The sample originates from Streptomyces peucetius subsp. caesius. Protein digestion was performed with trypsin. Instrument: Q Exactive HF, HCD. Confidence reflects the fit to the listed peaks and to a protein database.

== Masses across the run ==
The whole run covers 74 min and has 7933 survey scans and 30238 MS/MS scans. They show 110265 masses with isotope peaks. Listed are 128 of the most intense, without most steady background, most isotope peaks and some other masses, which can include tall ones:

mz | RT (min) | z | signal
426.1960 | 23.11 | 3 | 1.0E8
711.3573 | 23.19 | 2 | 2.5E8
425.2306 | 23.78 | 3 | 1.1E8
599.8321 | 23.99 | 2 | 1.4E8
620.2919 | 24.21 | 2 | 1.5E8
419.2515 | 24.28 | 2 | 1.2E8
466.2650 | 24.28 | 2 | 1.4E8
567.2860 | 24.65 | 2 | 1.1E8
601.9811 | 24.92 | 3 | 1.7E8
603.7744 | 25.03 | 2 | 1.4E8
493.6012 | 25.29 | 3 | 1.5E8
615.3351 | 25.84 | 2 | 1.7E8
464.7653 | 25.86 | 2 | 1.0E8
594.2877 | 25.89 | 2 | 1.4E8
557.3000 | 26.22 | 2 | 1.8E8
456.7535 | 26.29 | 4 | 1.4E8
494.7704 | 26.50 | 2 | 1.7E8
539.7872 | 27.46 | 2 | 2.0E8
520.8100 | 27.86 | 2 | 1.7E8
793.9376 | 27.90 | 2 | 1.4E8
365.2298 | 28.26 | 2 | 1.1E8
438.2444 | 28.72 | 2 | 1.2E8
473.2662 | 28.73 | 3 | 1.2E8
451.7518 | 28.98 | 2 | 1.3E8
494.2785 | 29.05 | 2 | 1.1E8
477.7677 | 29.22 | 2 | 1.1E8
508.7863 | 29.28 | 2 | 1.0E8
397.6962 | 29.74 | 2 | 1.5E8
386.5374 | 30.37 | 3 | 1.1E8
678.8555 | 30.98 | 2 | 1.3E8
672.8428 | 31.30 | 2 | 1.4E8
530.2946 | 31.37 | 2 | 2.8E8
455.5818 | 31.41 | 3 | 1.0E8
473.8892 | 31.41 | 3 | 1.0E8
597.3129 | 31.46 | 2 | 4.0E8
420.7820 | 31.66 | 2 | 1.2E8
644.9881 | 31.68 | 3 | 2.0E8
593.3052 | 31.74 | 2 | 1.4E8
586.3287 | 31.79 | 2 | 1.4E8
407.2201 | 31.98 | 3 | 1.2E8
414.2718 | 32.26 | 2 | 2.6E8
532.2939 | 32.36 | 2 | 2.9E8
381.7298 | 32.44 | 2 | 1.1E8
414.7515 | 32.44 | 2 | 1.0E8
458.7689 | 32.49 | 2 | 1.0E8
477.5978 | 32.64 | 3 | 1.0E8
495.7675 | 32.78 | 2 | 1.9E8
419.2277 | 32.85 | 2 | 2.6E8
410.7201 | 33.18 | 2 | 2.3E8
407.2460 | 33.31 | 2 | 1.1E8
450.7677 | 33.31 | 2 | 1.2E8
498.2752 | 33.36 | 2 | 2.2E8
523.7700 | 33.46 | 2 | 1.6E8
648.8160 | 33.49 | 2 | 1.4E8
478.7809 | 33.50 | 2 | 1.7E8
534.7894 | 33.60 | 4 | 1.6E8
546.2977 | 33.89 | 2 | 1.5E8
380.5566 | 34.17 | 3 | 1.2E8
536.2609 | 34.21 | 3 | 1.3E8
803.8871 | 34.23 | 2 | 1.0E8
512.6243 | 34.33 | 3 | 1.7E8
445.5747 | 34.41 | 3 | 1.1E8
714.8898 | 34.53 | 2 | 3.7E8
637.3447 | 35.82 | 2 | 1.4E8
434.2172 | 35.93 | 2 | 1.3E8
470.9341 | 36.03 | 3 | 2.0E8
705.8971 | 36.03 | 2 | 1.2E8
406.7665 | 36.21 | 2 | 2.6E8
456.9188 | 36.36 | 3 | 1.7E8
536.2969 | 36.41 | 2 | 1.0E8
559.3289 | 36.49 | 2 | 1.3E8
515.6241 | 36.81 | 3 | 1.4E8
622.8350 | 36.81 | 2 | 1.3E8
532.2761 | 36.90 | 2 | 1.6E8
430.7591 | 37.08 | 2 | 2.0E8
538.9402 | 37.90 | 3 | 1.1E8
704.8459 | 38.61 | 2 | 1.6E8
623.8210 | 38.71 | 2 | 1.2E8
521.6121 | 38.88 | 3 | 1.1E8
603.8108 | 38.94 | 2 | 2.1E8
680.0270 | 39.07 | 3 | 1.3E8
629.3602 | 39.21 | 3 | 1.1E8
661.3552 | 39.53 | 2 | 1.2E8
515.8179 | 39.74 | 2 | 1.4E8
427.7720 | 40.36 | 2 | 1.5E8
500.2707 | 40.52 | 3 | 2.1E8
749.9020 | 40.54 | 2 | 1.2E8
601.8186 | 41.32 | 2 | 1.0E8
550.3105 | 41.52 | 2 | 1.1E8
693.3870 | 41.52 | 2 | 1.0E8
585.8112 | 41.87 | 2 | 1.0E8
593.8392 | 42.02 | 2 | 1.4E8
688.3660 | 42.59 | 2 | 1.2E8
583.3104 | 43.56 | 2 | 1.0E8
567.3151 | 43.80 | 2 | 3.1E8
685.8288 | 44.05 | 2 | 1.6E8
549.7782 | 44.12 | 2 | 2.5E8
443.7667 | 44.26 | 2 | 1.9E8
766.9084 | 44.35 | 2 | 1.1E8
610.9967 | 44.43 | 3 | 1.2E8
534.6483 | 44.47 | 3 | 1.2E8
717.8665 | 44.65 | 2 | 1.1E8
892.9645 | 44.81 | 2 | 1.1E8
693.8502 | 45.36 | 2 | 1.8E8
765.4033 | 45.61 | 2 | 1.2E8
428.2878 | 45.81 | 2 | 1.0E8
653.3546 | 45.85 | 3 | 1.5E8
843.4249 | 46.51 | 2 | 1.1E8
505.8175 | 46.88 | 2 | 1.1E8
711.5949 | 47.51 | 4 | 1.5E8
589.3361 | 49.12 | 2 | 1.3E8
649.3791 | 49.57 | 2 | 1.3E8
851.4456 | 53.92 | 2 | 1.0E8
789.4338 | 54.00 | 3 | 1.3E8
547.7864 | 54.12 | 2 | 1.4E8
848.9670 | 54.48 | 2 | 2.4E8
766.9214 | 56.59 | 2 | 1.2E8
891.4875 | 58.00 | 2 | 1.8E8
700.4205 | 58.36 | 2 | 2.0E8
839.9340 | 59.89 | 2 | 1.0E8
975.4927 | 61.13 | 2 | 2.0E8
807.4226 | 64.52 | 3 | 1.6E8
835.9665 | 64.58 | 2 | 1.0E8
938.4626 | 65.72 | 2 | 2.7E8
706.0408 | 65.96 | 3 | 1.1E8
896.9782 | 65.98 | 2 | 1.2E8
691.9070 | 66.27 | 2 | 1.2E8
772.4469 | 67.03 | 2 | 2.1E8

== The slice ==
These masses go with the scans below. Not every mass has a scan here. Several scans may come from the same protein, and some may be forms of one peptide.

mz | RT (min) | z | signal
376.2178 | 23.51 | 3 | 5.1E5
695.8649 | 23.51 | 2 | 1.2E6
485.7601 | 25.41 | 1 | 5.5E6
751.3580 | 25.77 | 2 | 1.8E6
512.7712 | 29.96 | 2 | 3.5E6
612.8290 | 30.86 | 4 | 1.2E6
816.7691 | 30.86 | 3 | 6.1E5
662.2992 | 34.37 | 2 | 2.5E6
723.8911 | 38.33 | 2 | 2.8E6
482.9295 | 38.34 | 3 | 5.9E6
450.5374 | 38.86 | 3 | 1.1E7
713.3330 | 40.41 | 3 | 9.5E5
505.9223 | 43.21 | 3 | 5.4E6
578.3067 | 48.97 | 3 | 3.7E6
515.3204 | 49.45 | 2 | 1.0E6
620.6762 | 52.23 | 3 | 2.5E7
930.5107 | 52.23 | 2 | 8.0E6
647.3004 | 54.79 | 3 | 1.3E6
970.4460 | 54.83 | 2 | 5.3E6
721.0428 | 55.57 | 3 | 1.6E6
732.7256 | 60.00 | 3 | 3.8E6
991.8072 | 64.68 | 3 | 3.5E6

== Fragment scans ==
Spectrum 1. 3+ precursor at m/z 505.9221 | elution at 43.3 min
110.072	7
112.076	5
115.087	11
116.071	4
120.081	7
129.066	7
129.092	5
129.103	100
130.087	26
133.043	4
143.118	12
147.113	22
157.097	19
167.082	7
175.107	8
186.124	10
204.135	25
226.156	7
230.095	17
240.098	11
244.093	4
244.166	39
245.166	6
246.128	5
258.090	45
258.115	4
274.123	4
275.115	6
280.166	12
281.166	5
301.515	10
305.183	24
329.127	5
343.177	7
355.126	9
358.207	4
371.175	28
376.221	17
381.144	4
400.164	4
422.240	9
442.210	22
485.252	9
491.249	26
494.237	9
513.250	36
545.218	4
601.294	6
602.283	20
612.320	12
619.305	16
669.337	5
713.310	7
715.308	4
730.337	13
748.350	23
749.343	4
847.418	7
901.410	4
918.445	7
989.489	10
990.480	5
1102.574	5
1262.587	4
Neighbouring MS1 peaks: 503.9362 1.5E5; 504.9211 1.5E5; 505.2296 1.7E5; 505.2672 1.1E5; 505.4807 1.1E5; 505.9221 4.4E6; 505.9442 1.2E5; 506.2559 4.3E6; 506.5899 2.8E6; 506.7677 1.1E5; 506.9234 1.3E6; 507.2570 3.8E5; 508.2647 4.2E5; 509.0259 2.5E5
ID: GVPC[+57.0215]IAAVEQDATGK (prob. 99%)
Protein: Ketol-acid reductoisomerase (NADP(+)) (ilvC, A0ABY6IF96)
Labelled peaks:
110.072	7	none
112.076	5	none
115.087	11	none
116.071	4	none
120.081	7	none
129.066	7	none
129.092	5	none
129.103	100	a2
130.087	26	y1-NH3
133.043	4	imm. C(cam)
143.118	12	none
147.113	22	y1
157.097	19	b2
167.082	7	none
175.107	8	none
186.124	10	y2-H2O
204.135	25	y2
226.156	7	a3
230.095	17	int. PC[+57.0215]-CO
240.098	11	none
244.093	4	int. QD
244.166	39	none
245.166	6	none
246.128	5	y5++
258.090	45	int. PC[+57.0215]
258.115	4	none
274.123	4	int. C[+57.0215]I
275.115	6	none
280.166	12	none
281.166	5	none
301.515	10	none
305.183	24	y3
329.127	5	none
343.177	7	none
355.126	9	none
358.207	4	y4-H2O
371.175	28	int. PC[+57.0215]I
376.221	17	y4
381.144	4	none
400.164	4	none
422.240	9	none
442.210	22	int. PC[+57.0215]IA
485.252	9	none
491.249	26	y5
494.237	9	none
513.250	36	int. PC[+57.0215]IAA
545.218	4	none
601.294	6	y6-H2O
602.283	20	y6-NH3
612.320	12	int. PC[+57.0215]IAAV
619.305	16	y6
669.337	5	b7
713.310	7	none
715.308	4	none
730.337	13	y7-H2O
748.350	23	y7
749.343	4	none
847.418	7	y8
901.410	4	none
918.445	7	y9
989.489	10	y10
990.480	5	none
1102.574	5	y11
1262.587	4	none

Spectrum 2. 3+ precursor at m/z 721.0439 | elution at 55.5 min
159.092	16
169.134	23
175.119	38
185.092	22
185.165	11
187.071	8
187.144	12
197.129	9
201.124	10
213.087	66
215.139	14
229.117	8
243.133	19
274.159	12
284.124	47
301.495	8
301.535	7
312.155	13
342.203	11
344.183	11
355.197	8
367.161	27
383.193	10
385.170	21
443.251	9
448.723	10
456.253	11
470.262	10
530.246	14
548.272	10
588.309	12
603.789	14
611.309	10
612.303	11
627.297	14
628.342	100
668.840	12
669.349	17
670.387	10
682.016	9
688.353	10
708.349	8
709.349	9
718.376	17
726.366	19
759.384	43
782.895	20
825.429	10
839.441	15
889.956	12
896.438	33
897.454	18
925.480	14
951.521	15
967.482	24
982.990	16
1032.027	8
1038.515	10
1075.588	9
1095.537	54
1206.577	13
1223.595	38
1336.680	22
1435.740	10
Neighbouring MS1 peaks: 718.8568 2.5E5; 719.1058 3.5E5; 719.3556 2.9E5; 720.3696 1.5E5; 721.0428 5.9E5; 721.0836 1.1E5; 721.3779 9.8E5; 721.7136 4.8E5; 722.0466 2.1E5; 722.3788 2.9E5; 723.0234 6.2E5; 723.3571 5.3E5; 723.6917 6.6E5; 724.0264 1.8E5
ID: VPDATLEVIQGAAHMPNLER (prob. 99%)
Labelled peaks:
159.092	16	none
169.134	23	a2
175.119	38	y1
185.092	22	int. PD-CO
185.165	11	none
187.071	8	int. DA
187.144	12	int. TL-CO
197.129	9	b2
201.124	10	int. EV-CO
213.087	66	int. PD
215.139	14	int. TL
229.117	8	int. EV
243.133	19	int. LE
274.159	12	none
284.124	47	int. PDA
301.495	8	none
301.535	7	none
312.155	13	b3
342.203	11	int. LEV
344.183	11	int. TLE
355.197	8	a4
367.161	27	none
383.193	10	b4
385.170	21	int. PDAT
443.251	9	int. TLEV
448.723	10	y7++
456.253	11	none
470.262	10	int. EVIQ
530.246	14	none
548.272	10	y10++
588.309	12	none
603.789	14	y11-NH3++
611.309	10	y5-NH3
612.303	11	y11++
627.297	14	int. PDATLE
628.342	100	y5
668.840	12	y12++
669.349	17	none
670.387	10	none
682.016	9	none
688.353	10	none
708.349	8	b7-H2O
709.349	9	none
718.376	17	y13++
726.366	19	b7
759.384	43	y6
782.895	20	y14++
825.429	10	b8
839.441	15	y15++
889.956	12	y16++
896.438	33	y7
897.454	18	none
925.480	14	y17++
951.521	15	none
967.482	24	y8
982.990	16	y18++
1032.027	8	none
1038.515	10	y9
1075.588	9	none
1095.537	54	y10
1206.577	13	y11-NH3
1223.595	38	y11
1336.680	22	y12
1435.740	10	y13

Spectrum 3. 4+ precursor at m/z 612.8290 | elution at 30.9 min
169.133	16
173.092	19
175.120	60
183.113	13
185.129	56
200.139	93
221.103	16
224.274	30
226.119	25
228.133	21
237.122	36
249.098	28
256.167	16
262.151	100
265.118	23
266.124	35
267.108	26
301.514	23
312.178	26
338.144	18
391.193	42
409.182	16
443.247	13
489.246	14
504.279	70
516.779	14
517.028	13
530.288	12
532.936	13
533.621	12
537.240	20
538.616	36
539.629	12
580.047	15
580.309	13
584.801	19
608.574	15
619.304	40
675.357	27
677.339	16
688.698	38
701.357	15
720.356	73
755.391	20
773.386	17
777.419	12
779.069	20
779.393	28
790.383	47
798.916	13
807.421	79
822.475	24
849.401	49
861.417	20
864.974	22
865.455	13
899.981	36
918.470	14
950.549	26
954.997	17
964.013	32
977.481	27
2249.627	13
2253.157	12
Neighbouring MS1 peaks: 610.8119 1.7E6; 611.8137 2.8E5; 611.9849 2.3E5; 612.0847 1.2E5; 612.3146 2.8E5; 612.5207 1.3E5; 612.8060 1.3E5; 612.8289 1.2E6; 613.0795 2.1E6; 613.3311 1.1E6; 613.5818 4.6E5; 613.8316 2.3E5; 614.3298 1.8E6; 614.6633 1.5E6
ID: IAAEHQAAVRPVLDKETDLESR (prob. 99%)
Protein: TetR family transcriptional regulator (OGH68_22545, A0ABY6IB83)
Labelled peaks:
169.133	16	none
173.092	19	none
175.120	60	y1
183.113	13	none
185.129	56	b2
200.139	93	none
221.103	16	none
224.274	30	none
226.119	25	none
228.133	21	none
237.122	36	none
249.098	28	int. EH-H2O
256.167	16	b3
262.151	100	y2
265.118	23	none
266.124	35	int. HQ
267.108	26	int. EH
301.514	23	none
312.178	26	none
338.144	18	int. AEH
391.193	42	y3
409.182	16	int. AAEH
443.247	13	none
489.246	14	y8++
504.279	70	y4
516.779	14	none
517.028	13	none
530.288	12	none
532.936	13	none
533.621	12	none
537.240	20	none
538.616	36	none
539.629	12	none
580.047	15	none
580.309	13	none
584.801	19	none
608.574	15	p-NH3++++
619.304	40	y5
675.357	27	none
677.339	16	none
688.698	38	y18+++
701.357	15	y12++
720.356	73	y6
755.391	20	y20+++
773.386	17	none
777.419	12	none
779.069	20	y21+++
779.393	28	none
790.383	47	none
798.916	13	none
807.421	79	none
822.475	24	none
849.401	49	y7
861.417	20	none
864.974	22	b16++
865.455	13	none
899.981	36	y16++
918.470	14	none
950.549	26	none
954.997	17	y17-H2O++
964.013	32	y17++
977.481	27	y8
2249.627	13	none
2253.157	12	none

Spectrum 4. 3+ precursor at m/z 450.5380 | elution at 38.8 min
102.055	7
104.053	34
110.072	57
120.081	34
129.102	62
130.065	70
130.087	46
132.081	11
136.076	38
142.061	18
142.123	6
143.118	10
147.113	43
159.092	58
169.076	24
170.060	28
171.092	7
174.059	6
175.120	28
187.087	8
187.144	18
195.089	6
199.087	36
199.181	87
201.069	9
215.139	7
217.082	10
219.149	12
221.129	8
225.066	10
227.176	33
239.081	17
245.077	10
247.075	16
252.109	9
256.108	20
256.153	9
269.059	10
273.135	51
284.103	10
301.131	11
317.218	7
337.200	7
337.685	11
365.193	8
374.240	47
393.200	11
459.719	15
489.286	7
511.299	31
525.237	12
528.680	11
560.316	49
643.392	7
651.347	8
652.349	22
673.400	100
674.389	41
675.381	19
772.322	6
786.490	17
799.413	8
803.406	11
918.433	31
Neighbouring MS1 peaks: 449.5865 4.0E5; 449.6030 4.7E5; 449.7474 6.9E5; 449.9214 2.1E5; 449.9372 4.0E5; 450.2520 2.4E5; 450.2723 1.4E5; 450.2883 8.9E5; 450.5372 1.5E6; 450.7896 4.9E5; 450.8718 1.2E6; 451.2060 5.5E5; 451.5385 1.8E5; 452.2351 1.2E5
ID: NWMDEYHGGLK (prob. 99%)
Protein: Ketol-acid reductoisomerase (NADP(+)) (ilvC, A0ABY6IF96)
Labelled peaks:
102.055	7	imm. E
104.053	34	imm. M
110.072	57	imm. H
120.081	34	none
129.102	62	y1-H2O
130.065	70	none
130.087	46	y1-NH3
132.081	11	none
136.076	38	imm. Y
142.061	18	none
142.123	6	none
143.118	10	none
147.113	43	y1
159.092	58	imm. W
169.076	24	none
170.060	28	none
171.092	7	none
174.059	6	none
175.120	28	none
187.087	8	none
187.144	18	none
195.089	6	none
199.087	36	none
199.181	87	none
201.069	9	none
215.139	7	none
217.082	10	none
219.149	12	none
221.129	8	none
225.066	10	none
227.176	33	none
239.081	17	none
245.077	10	none
247.075	16	none
252.109	9	int. HGG
256.108	20	none
256.153	9	y5++
269.059	10	none
273.135	51	a2
284.103	10	b2-NH3
301.131	11	b2
317.218	7	y3
337.200	7	none
337.685	11	y6++
365.193	8	int. HGGL
374.240	47	y4
393.200	11	y7-H2O++
459.719	15	y8++
489.286	7	none
511.299	31	y5
525.237	12	y9++
528.680	11	none
560.316	49	none
643.392	7	none
651.347	8	none
652.349	22	none
673.400	100	none
674.389	41	none
675.381	19	none
772.322	6	none
786.490	17	none
799.413	8	none
803.406	11	y7
918.433	31	y8

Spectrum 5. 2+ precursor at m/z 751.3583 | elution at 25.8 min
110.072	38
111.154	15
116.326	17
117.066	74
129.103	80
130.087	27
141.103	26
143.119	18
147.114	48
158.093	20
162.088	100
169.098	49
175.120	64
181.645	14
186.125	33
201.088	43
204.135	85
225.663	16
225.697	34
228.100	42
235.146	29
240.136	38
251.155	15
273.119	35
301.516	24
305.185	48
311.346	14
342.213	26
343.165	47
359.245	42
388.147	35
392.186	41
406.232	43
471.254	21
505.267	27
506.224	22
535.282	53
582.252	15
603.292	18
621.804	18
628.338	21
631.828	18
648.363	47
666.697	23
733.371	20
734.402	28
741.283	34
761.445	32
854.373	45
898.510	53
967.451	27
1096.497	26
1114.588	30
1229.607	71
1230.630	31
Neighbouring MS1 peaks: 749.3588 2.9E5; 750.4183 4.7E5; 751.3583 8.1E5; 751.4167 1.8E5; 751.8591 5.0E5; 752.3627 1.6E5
ID: [+43.0058]-TQDSEHLLETTGK (prob. 85%) / another sequence or form (prob. 15%)
Protein: Ketol-acid reductoisomerase (NADP(+)) (ilvC, A0ABY6IF96)
Labelled peaks:
110.072	38	imm. H
111.154	15	none
116.326	17	none
117.066	74	a1
129.103	80	y1-H2O
130.087	27	y1-NH3
141.103	26	none
143.119	18	none
147.114	48	y1
158.093	20	none
162.088	100	none
169.098	49	none
175.120	64	none
181.645	14	none
186.125	33	y2-H2O
201.088	43	none
204.135	85	y2
225.663	16	none
225.697	34	none
228.100	42	none
235.146	29	none
240.136	38	none
251.155	15	none
273.119	35	b2
301.516	24	none
305.185	48	y3
311.346	14	none
342.213	26	none
343.165	47	none
359.245	42	none
388.147	35	b3
392.186	41	none
406.232	43	y4
471.254	21	none
505.267	27	y9-H2O++
506.224	22	none
535.282	53	y5
582.252	15	none
603.292	18	none
621.804	18	none
628.338	21	none
631.828	18	none
648.363	47	y6
666.697	23	none
733.371	20	none
734.402	28	none
741.283	34	b6
761.445	32	y7
854.373	45	b7
898.510	53	y8
967.451	27	b8
1096.497	26	b9
1114.588	30	y10
1229.607	71	y11
1230.630	31	none

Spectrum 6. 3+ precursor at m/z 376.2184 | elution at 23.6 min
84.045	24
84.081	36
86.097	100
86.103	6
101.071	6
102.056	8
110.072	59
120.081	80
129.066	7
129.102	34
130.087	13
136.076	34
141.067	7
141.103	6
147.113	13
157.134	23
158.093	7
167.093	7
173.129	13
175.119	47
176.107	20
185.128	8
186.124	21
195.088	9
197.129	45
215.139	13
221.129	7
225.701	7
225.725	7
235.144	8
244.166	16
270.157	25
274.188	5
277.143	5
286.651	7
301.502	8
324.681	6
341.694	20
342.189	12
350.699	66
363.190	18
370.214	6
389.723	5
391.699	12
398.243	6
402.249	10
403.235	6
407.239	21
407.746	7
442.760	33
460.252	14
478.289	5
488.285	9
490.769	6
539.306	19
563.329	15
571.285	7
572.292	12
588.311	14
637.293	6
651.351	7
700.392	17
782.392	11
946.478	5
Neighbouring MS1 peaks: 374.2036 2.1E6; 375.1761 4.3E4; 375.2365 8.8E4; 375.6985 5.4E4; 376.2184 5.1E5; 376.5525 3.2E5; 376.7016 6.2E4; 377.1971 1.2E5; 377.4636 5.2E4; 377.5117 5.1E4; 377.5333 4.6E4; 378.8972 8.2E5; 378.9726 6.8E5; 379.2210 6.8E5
ID: ELALHRYPK (prob. 99%)
Labelled peaks:
84.045	24	imm. E-H2O
84.081	36	imm. K-NH3
86.097	100	imm. L/I
86.103	6	none
101.071	6	none
102.056	8	a1
110.072	59	imm. H
120.081	80	none
129.066	7	none
129.102	34	y1-H2O
130.087	13	y1-NH3
136.076	34	imm. Y
141.067	7	none
141.103	6	none
147.113	13	y1
157.134	23	none
158.093	7	none
167.093	7	none
173.129	13	none
175.119	47	none
176.107	20	none
185.128	8	none
186.124	21	none
195.088	9	none
197.129	45	none
215.139	13	a2
221.129	7	none
225.701	7	none
225.725	7	none
235.144	8	none
244.166	16	y2
270.157	25	none
274.188	5	none
277.143	5	none
286.651	7	none
301.502	8	none
324.681	6	none
341.694	20	none
342.189	12	y5-NH3++
350.699	66	y5++
363.190	18	none
370.214	6	p-H2O+++
389.723	5	none
391.699	12	none
398.243	6	none
402.249	10	none
403.235	6	none
407.239	21	y6++
407.746	7	none
442.760	33	y7++
460.252	14	none
478.289	5	int. ALHR
488.285	9	none
490.769	6	b8++
539.306	19	none
563.329	15	y4
571.285	7	none
572.292	12	none
588.311	14	none
637.293	6	none
651.351	7	none
700.392	17	y5
782.392	11	none
946.478	5	none

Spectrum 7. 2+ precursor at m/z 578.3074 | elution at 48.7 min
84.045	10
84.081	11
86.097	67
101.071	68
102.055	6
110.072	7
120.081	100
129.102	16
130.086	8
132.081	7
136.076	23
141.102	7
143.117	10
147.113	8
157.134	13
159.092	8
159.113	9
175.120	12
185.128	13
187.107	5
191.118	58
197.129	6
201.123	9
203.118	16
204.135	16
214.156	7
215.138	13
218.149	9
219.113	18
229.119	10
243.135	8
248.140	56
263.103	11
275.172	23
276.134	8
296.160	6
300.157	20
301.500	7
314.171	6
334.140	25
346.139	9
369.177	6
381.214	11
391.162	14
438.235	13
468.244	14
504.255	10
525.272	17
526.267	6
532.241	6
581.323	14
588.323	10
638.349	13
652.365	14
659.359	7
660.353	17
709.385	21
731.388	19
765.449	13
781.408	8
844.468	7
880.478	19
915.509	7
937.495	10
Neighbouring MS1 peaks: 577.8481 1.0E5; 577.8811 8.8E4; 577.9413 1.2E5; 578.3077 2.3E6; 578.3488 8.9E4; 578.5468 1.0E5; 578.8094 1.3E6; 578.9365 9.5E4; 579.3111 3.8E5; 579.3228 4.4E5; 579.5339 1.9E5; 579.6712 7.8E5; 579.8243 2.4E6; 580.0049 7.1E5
ID: [+57.0215]-AFDLALSYAK (prob. 65%) / another sequence or form (prob. 35%)
Protein: Ketol-acid reductoisomerase (NADP(+)) (ilvC, A0ABY6IF96), if the peptide is right
Labelled peaks:
84.045	10	none
84.081	11	imm. K-NH3
86.097	67	imm. L/I
101.071	68	a1
102.055	6	none
110.072	7	none
120.081	100	imm. F
129.102	16	y1-H2O
130.086	8	y1-NH3
132.081	7	none
136.076	23	imm. Y
141.102	7	none
143.117	10	none
147.113	8	y1
157.134	13	int. LA-CO
159.092	8	none
159.113	9	none
175.120	12	none
185.128	13	int. LA
187.107	5	none
191.118	58	none
197.129	6	none
201.123	9	y2-NH3
203.118	16	none
204.135	16	none
214.156	7	none
215.138	13	none
218.149	9	y2
219.113	18	none
229.119	10	int. DL
243.135	8	none
248.140	56	a2
263.103	11	int. FD
275.172	23	none
276.134	8	b2
296.160	6	none
300.157	20	int. DLA
301.500	7	none
314.171	6	none
334.140	25	none
346.139	9	none
369.177	6	none
381.214	11	y3
391.162	14	b3
438.235	13	none
468.244	14	y4
504.255	10	none
525.272	17	none
526.267	6	none
532.241	6	none
581.323	14	y5
588.323	10	none
638.349	13	none
652.365	14	y6
659.359	7	none
660.353	17	none
709.385	21	none
731.388	19	none
765.449	13	y7
781.408	8	none
844.468	7	none
880.478	19	y8
915.509	7	none
937.495	10	none

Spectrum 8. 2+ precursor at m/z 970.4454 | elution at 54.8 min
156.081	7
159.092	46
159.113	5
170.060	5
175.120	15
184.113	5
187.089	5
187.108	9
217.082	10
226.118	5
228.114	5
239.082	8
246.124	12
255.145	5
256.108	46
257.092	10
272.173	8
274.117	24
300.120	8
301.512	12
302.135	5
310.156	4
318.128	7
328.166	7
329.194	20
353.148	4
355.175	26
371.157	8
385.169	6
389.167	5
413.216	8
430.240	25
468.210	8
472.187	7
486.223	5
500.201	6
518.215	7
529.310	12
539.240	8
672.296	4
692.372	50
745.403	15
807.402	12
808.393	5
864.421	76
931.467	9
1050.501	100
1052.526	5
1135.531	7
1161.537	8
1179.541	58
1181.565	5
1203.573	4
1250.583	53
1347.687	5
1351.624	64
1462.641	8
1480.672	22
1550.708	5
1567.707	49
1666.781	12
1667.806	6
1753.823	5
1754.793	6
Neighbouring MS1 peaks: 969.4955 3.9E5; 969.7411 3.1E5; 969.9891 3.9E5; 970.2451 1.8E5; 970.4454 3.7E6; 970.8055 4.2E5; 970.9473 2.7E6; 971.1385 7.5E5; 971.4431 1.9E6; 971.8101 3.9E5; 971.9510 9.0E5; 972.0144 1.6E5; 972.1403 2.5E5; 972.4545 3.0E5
ID: WSVSETAEWGDYVTGPR (prob. 99%)
Protein: Ketol-acid reductoisomerase (NADP(+)) (ilvC, A0ABY6IF96)
Labelled peaks:
156.081	7	none
159.092	46	imm. W
159.113	5	int. SV-CO
170.060	5	none
175.120	15	y1
184.113	5	none
187.089	5	none
187.108	9	int. SV
217.082	10	int. SE
226.118	5	none
228.114	5	none
239.082	8	none
246.124	12	a2
255.145	5	y2-NH3
256.108	46	b2-H2O
257.092	10	none
272.173	8	y2
274.117	24	b2
300.120	8	int. SET-H2O
301.512	12	none
302.135	5	int. ETA
310.156	4	none
318.128	7	int. SET
328.166	7	none
329.194	20	y3
353.148	4	none
355.175	26	b3-H2O
371.157	8	none
385.169	6	none
389.167	5	int. SETA
413.216	8	y4-NH3
430.240	25	y4
468.210	8	none
472.187	7	none
486.223	5	none
500.201	6	none
518.215	7	none
529.310	12	y5
539.240	8	none
672.296	4	b6-H2O
692.372	50	y6
745.403	15	none
807.402	12	y7
808.393	5	none
864.421	76	y8
931.467	9	none
1050.501	100	y9
1052.526	5	none
1135.531	7	none
1161.537	8	y10-H2O
1179.541	58	y10
1181.565	5	none
1203.573	4	none
1250.583	53	y11
1347.687	5	none
1351.624	64	y12
1462.641	8	none
1480.672	22	y13
1550.708	5	none
1567.707	49	y14
1666.781	12	y15
1667.806	6	none
1753.823	5	y16
1754.793	6	none
Likely co-fragmented peptide: TLDDLPDHEVVLVC[+57.0215]TGSQGEPMAALSR (3+, m/z 970.81): y7 745.403, y9 931.467, b10 1135.531, y12 1203.573, b12 1347.687

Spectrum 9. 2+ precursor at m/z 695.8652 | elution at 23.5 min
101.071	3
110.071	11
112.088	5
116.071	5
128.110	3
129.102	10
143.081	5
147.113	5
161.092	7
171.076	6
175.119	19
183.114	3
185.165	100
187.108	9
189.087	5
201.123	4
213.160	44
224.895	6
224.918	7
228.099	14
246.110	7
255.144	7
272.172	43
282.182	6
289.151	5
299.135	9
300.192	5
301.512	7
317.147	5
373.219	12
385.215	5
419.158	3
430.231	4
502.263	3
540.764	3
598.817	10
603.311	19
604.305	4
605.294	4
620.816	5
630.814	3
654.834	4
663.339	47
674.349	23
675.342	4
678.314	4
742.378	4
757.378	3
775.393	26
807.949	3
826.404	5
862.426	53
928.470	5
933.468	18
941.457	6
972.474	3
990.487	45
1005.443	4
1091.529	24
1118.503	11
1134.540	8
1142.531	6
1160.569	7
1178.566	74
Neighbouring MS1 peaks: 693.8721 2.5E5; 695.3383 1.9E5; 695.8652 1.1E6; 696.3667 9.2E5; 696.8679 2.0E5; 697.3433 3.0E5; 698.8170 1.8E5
ID: LVSTGASTATETPR (prob. 99%)
Labelled peaks:
101.071	3	none
110.071	11	none
112.088	5	imm. R-NH3
116.071	5	none
128.110	3	none
129.102	10	none
143.081	5	none
147.113	5	none
161.092	7	int. ST-CO
171.076	6	int. ST-H2O
175.119	19	y1
183.114	3	none
185.165	100	a2
187.108	9	int. VS
189.087	5	int. ST
201.123	4	none
213.160	44	b2
224.895	6	none
224.918	7	none
228.099	14	int. STG-H2O
246.110	7	int. STG
255.144	7	y2-NH3
272.172	43	y2
282.182	6	b3-H2O
289.151	5	none
299.135	9	none
300.192	5	b3
301.512	7	none
317.147	5	int. STGA
373.219	12	y3
385.215	5	none
419.158	3	none
430.231	4	none
502.263	3	y4
540.764	3	none
598.817	10	none
603.311	19	y5
604.305	4	none
605.294	4	none
620.816	5	none
630.814	3	y13-NH3++
654.834	4	none
663.339	47	none
674.349	23	y6
675.342	4	none
678.314	4	none
742.378	4	none
757.378	3	y7-H2O
775.393	26	y7
807.949	3	none
826.404	5	none
862.426	53	y8
928.470	5	none
933.468	18	y9
941.457	6	none
972.474	3	y10-H2O
990.487	45	y10
1005.443	4	none
1091.529	24	y11
1118.503	11	none
1134.540	8	none
1142.531	6	none
1160.569	7	none
1178.566	74	y12

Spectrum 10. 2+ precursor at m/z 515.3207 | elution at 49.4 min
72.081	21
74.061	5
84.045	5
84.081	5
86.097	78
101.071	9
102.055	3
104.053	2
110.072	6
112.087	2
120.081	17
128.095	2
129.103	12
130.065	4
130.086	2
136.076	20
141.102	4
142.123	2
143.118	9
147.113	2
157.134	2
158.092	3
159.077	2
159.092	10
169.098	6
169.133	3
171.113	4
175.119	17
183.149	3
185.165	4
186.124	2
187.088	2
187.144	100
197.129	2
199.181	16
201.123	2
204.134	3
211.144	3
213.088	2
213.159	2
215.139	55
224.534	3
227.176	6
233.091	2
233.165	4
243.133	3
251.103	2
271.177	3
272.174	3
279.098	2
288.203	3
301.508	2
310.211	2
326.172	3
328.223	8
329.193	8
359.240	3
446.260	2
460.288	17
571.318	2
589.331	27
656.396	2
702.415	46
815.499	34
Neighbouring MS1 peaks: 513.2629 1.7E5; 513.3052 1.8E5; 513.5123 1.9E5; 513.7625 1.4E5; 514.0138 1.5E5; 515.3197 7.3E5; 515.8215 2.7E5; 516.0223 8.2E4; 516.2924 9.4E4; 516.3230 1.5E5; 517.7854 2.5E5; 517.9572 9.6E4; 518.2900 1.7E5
ID: TLILETALR (prob. 99%)
Protein: TetR family transcriptional regulator (OGH68_22545, A0ABY6IB83)
Labelled peaks:
72.081	21	none
74.061	5	a1
84.045	5	imm. E-H2O
84.081	5	none
86.097	78	imm. L/I
101.071	9	none
102.055	3	imm. E
104.053	2	none
110.072	6	none
112.087	2	imm. R-NH3
120.081	17	none
128.095	2	none
129.103	12	none
130.065	4	none
130.086	2	none
136.076	20	none
141.102	4	none
142.123	2	none
143.118	9	none
147.113	2	none
157.134	2	none
158.092	3	y1-NH3
159.077	2	none
159.092	10	none
169.098	6	none
169.133	3	none
171.113	4	none
175.119	17	y1
183.149	3	none
185.165	4	none
186.124	2	none
187.088	2	none
187.144	100	a2
197.129	2	b2-H2O
199.181	16	int. LI-CO
201.123	2	none
204.134	3	none
211.144	3	none
213.088	2	none
213.159	2	none
215.139	55	b2
224.534	3	none
227.176	6	int. LI
233.091	2	none
233.165	4	none
243.133	3	int. LE
251.103	2	none
271.177	3	y2-NH3
272.174	3	none
279.098	2	none
288.203	3	y2
301.508	2	none
310.211	2	b3-H2O
326.172	3	none
328.223	8	b3
329.193	8	none
359.240	3	y3
446.260	2	none
460.288	17	y4
571.318	2	y5-H2O
589.331	27	y5
656.396	2	none
702.415	46	y6
815.499	34	y7

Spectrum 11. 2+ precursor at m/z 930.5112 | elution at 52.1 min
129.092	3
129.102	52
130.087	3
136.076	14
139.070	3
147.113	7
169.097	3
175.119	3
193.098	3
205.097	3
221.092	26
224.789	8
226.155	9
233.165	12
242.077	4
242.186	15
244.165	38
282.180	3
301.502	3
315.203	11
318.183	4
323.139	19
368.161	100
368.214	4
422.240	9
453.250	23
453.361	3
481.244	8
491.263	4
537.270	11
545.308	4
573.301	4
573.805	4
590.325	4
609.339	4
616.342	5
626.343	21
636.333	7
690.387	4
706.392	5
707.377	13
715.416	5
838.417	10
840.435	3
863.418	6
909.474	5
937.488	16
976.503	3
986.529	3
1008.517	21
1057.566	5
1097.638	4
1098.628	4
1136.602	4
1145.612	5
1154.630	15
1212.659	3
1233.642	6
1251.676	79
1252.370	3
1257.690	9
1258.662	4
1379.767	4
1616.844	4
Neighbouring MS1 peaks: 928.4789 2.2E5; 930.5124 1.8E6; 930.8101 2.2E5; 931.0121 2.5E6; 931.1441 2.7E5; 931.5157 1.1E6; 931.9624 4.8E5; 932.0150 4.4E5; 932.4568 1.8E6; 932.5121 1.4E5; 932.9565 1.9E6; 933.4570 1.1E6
ID: YGFIKPPAGVDVAMVAPK (prob. 99%)
Protein: Ketol-acid reductoisomerase (NADP(+)) (ilvC, A0ABY6IF96)
Labelled peaks:
129.092	3	none
129.102	52	y1-H2O
130.087	3	y1-NH3
136.076	14	imm. Y
139.070	3	none
147.113	7	y1
169.097	3	int. PA
175.119	3	none
193.098	3	a2
205.097	3	int. GF
221.092	26	b2
224.789	8	none
226.155	9	y2-H2O
233.165	12	none
242.077	4	none
242.186	15	int. IK
244.165	38	y2
282.180	3	none
301.502	3	none
315.203	11	y3
318.183	4	int. GFI
323.139	19	none
368.161	100	b3
368.214	4	none
422.240	9	int. PPAGV
453.250	23	a4
453.361	3	none
481.244	8	b4
491.263	4	none
537.270	11	int. PPAGVD
545.308	4	y5
573.301	4	b11++
573.805	4	b11++ isotope
590.325	4	none
609.339	4	b5
616.342	5	y6
626.343	21	y13++
636.333	7	none
690.387	4	y14++
706.392	5	b6
707.377	13	none
715.416	5	y7
838.417	10	none
840.435	3	none
863.418	6	none
909.474	5	none
937.488	16	none
976.503	3	none
986.529	3	y10
1008.517	21	none
1057.566	5	y11
1097.638	4	none
1098.628	4	none
1136.602	4	y12-H2O
1145.612	5	b11
1154.630	15	y12
1212.659	3	none
1233.642	6	none
1251.676	79	y13
1252.370	3	none
1257.690	9	none
1258.662	4	none
1379.767	4	y14
1616.844	4	b16

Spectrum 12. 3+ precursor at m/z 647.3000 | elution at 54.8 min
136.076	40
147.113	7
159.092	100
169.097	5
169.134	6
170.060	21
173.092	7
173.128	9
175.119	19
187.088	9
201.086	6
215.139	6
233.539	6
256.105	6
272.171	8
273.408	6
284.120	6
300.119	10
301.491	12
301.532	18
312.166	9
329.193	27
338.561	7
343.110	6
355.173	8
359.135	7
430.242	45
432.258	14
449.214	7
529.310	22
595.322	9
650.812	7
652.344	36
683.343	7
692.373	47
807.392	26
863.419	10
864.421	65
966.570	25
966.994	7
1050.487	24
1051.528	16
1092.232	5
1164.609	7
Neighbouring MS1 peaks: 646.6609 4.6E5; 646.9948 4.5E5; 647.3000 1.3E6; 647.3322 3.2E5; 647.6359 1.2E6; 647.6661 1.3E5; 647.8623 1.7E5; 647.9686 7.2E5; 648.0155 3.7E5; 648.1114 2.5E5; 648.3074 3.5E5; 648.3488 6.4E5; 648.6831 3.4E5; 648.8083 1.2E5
Same neutral mass as scan 8, in a different charge state and at about the same time. Shared peaks include scan 8's y1, y2, y3, y4, y5, y6, y7 and y8.
ID: WSVSETAEWGDYVTGPR (prob. 99%)
Protein: Ketol-acid reductoisomerase (NADP(+)) (ilvC, A0ABY6IF96)
Labelled peaks:
136.076	40	imm. Y
147.113	7	none
159.092	100	imm. W
169.097	5	none
169.134	6	none
170.060	21	none
173.092	7	int. TA
173.128	9	none
175.119	19	y1
187.088	9	none
201.086	6	int. AE
215.139	6	none
233.539	6	none
256.105	6	b2-H2O
272.171	8	y2
273.408	6	none
284.120	6	none
300.119	10	none
301.491	12	none
301.532	18	none
312.166	9	y3-NH3
329.193	27	y3
338.561	7	none
343.110	6	none
355.173	8	b3-H2O
359.135	7	int. WGD
430.242	45	y4
432.258	14	none
449.214	7	none
529.310	22	y5
595.322	9	none
650.812	7	none
652.344	36	none
683.343	7	none
692.373	47	y6
807.392	26	y7
863.419	10	none
864.421	65	y8
966.570	25	none
966.994	7	none
1050.487	24	none
1051.528	16	none
1092.232	5	none
1164.609	7	none

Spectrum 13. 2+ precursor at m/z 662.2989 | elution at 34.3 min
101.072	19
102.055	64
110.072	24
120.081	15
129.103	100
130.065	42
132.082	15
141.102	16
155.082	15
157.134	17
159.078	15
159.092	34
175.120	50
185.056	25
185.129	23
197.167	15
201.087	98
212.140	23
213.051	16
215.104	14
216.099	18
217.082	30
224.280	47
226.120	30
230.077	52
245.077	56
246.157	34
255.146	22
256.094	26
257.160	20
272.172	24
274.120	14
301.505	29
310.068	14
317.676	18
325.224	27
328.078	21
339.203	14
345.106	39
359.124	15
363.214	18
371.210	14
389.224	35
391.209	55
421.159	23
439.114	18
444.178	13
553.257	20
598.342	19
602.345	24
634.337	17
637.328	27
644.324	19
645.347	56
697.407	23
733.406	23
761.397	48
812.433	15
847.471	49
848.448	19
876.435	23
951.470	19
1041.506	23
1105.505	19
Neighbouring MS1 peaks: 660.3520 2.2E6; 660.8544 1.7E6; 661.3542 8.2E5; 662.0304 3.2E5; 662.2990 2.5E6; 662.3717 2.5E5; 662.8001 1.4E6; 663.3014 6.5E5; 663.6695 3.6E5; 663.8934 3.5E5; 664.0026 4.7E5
ID: KLM[+15.9949]SWVDNDEA (prob. 90%)
Protein: Ketol-acid reductoisomerase (NADP(+)) (ilvC, A0ABY6IF96)
Labelled peaks:
101.072	19	none
102.055	64	imm. E
110.072	24	none
120.081	15	none
129.103	100	none
130.065	42	none
132.082	15	none
141.102	16	none
155.082	15	none
157.134	17	none
159.078	15	none
159.092	34	imm. W
175.120	50	none
185.056	25	none
185.129	23	none
197.167	15	none
201.087	98	y2-H2O
212.140	23	none
213.051	16	none
215.104	14	none
216.099	18	none
217.082	30	none
224.280	47	none
226.120	30	none
230.077	52	none
245.077	56	none
246.157	34	none
255.146	22	none
256.094	26	none
257.160	20	none
272.172	24	none
274.120	14	none
301.505	29	none
310.068	14	none
317.676	18	none
325.224	27	b3-CH4SO
328.078	21	none
339.203	14	none
345.106	39	none
359.124	15	none
363.214	18	none
371.210	14	b3-H2O
389.224	35	b3
391.209	55	none
421.159	23	none
439.114	18	none
444.178	13	none
553.257	20	b9++
598.342	19	b5-CH4SO
602.345	24	none
634.337	17	none
637.328	27	none
644.324	19	b5-H2O
645.347	56	none
697.407	23	b6-CH4SO
733.406	23	none
761.397	48	none
812.433	15	b7-CH4SO
847.471	49	none
848.448	19	none
876.435	23	b7
951.470	19	none
1041.506	23	b9-CH4SO
1105.505	19	b9

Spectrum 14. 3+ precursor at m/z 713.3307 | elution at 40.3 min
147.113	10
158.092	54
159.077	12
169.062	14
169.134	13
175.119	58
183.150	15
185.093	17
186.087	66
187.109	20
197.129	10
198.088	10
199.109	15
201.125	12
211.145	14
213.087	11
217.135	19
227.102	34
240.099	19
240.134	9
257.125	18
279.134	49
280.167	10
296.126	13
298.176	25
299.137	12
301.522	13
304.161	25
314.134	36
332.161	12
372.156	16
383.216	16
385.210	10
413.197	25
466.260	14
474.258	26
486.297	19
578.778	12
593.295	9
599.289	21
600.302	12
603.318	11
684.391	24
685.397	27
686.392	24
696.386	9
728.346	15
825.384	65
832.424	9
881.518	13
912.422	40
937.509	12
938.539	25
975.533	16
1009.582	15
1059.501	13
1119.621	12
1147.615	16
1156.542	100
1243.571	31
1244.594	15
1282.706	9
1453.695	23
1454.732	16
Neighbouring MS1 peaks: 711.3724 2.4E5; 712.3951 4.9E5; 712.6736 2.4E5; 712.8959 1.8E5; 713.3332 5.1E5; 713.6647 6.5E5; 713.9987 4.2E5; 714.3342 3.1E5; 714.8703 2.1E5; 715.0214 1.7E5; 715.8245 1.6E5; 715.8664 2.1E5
ID: NAADPESPLSPFSPESEHAR (prob. 99%)
Protein: TetR family transcriptional regulator (OGH68_22545, A0ABY6IB83)
Labelled peaks:
147.113	10	none
158.092	54	a2
159.077	12	none
169.062	14	b2-NH3
169.134	13	none
175.119	58	y1
183.150	15	int. PL-CO
185.093	17	int. SP
186.087	66	b2
187.109	20	none
197.129	10	none
198.088	10	none
199.109	15	int. PE-CO
201.125	12	int. LS
211.145	14	int. PL
213.087	11	int. DP
217.135	19	none
227.102	34	int. PE
240.099	19	b3-NH3
240.134	9	none
257.125	18	b3
279.134	49	none
280.167	10	int. SPL-H2O
296.126	13	int. PES-H2O
298.176	25	int. SPL
299.137	12	none
301.522	13	none
304.161	25	none
314.134	36	int. PES
332.161	12	int. SPF
372.156	16	b4
383.216	16	y3
385.210	10	int. SPLS
413.197	25	y7++
466.260	14	none
474.258	26	none
486.297	19	none
578.778	12	y10++
593.295	9	none
599.289	21	y5
600.302	12	none
603.318	11	none
684.391	24	none
685.397	27	none
686.392	24	none
696.386	9	none
728.346	15	y6
825.384	65	y7
832.424	9	none
881.518	13	none
912.422	40	y8
937.509	12	none
938.539	25	none
975.533	16	none
1009.582	15	none
1059.501	13	y9
1119.621	12	none
1147.615	16	none
1156.542	100	y10
1243.571	31	y11
1244.594	15	none
1282.706	9	none
1453.695	23	y13
1454.732	16	none

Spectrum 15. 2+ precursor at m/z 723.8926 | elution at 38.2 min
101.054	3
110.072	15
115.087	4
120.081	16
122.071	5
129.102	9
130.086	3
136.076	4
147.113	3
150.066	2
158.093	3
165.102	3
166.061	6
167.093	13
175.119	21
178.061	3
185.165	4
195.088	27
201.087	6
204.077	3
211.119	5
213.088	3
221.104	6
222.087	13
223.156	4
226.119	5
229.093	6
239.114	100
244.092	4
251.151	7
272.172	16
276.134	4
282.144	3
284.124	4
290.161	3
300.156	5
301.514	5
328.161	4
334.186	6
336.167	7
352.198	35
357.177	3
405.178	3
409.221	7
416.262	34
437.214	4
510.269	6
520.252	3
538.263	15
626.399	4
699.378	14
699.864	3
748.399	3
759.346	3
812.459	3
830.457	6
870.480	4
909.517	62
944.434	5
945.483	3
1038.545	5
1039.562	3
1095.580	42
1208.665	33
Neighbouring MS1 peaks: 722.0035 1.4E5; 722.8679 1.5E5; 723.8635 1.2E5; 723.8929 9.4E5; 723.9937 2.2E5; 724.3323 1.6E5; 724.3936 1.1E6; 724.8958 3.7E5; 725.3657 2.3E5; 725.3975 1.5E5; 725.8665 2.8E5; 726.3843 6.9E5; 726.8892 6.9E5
ID: THLGEPLPADLGAR (prob. 99%)
Labelled peaks:
101.054	3	none
110.072	15	imm. H
115.087	4	none
120.081	16	none
122.071	5	none
129.102	9	none
130.086	3	none
136.076	4	none
147.113	3	none
150.066	2	none
158.093	3	y1-NH3
165.102	3	none
166.061	6	none
167.093	13	none
175.119	21	y1
178.061	3	none
185.165	4	none
195.088	27	none
201.087	6	none
204.077	3	none
211.119	5	a2
213.088	3	none
221.104	6	b2-H2O
222.087	13	none
223.156	4	int. HL-CO
226.119	5	none
229.093	6	none
239.114	100	b2
244.092	4	none
251.151	7	int. HL
272.172	16	none
276.134	4	none
282.144	3	int. LGE-H2O
284.124	4	int. GEP
290.161	3	none
300.156	5	int. LGE
301.514	5	none
328.161	4	none
334.186	6	b3-H2O
336.167	7	none
352.198	35	b3
357.177	3	int. ADLG
405.178	3	none
409.221	7	b4
416.262	34	y4
437.214	4	int. HLGE
510.269	6	a5
520.252	3	b5-H2O
538.263	15	b5
626.399	4	none
699.378	14	y7
699.864	3	none
748.399	3	b7
759.346	3	none
812.459	3	y8
830.457	6	none
870.480	4	none
909.517	62	y9
944.434	5	none
945.483	3	none
1038.545	5	none
1039.562	3	none
1095.580	42	y11
1208.665	33	y12

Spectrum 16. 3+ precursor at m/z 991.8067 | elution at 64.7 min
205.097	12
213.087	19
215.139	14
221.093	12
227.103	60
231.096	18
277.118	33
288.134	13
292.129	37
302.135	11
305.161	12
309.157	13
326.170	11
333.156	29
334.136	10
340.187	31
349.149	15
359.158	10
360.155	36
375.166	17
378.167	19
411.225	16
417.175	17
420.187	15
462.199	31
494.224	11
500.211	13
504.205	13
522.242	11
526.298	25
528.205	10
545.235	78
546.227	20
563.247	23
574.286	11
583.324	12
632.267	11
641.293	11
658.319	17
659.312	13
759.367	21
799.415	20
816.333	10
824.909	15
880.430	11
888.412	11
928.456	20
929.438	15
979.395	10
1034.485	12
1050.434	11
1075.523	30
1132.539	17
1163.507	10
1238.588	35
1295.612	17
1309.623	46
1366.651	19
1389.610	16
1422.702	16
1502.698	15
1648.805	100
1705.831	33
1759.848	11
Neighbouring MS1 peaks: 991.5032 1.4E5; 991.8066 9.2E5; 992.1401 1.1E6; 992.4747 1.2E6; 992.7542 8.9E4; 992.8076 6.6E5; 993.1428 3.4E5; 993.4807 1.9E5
ID: [+57.0215]-AGFETLTEAGYQPEIAYFEC[+57.0215]LHELK (prob. 70%) / another sequence or form (prob. 30%)
Protein: Ketol-acid reductoisomerase (NADP(+)) (ilvC, A0ABY6IF96), if the peptide is right
Labelled peaks:
205.097	12	int. GF
213.087	19	int. ET-H2O
215.139	14	int. TL
221.093	12	int. GY
227.103	60	int. PE
231.096	18	int. ET
277.118	33	int. FE
288.134	13	none
292.129	37	int. YQ
302.135	11	int. TEA
305.161	12	a3
309.157	13	none
326.170	11	none
333.156	29	b3
334.136	10	none
340.187	31	int. PEI
349.149	15	int. GYQ
359.158	10	int. TEAG
360.155	36	int. FET-H2O
375.166	17	none
378.167	19	int. FET
411.225	16	int. PEIA
417.175	17	none
420.187	15	int. AGYQ
462.199	31	b4
494.224	11	none
500.211	13	none
504.205	13	none
522.242	11	none
526.298	25	y4
528.205	10	none
545.235	78	b5-H2O
546.227	20	none
563.247	23	b5
574.286	11	int. PEIAY
583.324	12	none
632.267	11	none
641.293	11	none
658.319	17	b6-H2O
659.312	13	none
759.367	21	b7-H2O
799.415	20	y6
816.333	10	none
824.909	15	y13++
880.430	11	y14-NH3++
888.412	11	b8-H2O
928.456	20	y7
929.438	15	none
979.395	10	none
1034.485	12	b10
1050.434	11	none
1075.523	30	y8
1132.539	17	none
1163.507	10	none
1238.588	35	y9
1295.612	17	none
1309.623	46	y10
1366.651	19	none
1389.610	16	none
1422.702	16	y11
1502.698	15	none
1648.805	100	y13
1705.831	33	none
1759.848	11	y14-NH3

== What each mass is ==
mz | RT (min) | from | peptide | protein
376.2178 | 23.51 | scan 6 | ELALHRYPK | -
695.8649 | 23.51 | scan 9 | LVSTGASTATETPR | -
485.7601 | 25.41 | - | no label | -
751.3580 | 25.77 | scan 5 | [+43.0058]-TQDSEHLLETTGK | ilvC
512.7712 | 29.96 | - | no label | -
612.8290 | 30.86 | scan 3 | IAAEHQAAVRPVLDKETDLESR | TetR family transcriptional regulator (A0ABY6IB83)
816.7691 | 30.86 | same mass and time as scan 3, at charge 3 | IAAEHQAAVRPVLDKETDLESR | TetR family transcriptional regulator (A0ABY6IB83)
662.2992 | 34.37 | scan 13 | KLM[+15.9949]SWVDNDEA | ilvC
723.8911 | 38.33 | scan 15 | THLGEPLPADLGAR | -
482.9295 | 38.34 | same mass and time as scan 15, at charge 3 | THLGEPLPADLGAR | -
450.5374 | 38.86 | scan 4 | NWMDEYHGGLK | ilvC
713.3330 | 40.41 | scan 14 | NAADPESPLSPFSPESEHAR | TetR family transcriptional regulator (A0ABY6IB83)
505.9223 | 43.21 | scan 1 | GVPC[+57.0215]IAAVEQDATGK | ilvC
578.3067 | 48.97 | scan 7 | [+57.0215]-AFDLALSYAK (uncertain) | ilvC, if the peptide is right
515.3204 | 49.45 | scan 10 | TLILETALR | TetR family transcriptional regulator (A0ABY6IB83)
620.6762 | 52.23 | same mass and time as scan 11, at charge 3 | YGFIKPPAGVDVAMVAPK | ilvC
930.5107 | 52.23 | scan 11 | YGFIKPPAGVDVAMVAPK | ilvC
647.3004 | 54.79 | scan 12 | WSVSETAEWGDYVTGPR | ilvC
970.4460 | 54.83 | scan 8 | WSVSETAEWGDYVTGPR | ilvC
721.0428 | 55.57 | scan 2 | VPDATLEVIQGAAHMPNLER | -
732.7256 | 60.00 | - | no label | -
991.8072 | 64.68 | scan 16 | [+57.0215]-AGFETLTEAGYQPEIAYFEC[+57.0215]LHELK (uncertain) | ilvC, if the peptide is right

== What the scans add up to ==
- Scans 1, 4, 5, 8, 11, 12 and 13: 6 peptides of Ketol-acid reductoisomerase (NADP(+)) (ilvC, A0ABY6IF96). These scans cover residues 131-148, 163-177, 266-282, 307-317, 324-336 and 340-350 of its 350 residues. Scans 7 and 16 may belong here too.
- Scans 3, 10 and 14: 3 peptides of TetR family transcriptional regulator (OGH68_22545, A0ABY6IB83). These scans cover residues 20-28, 72-93 and 118-137 of its 240 residues.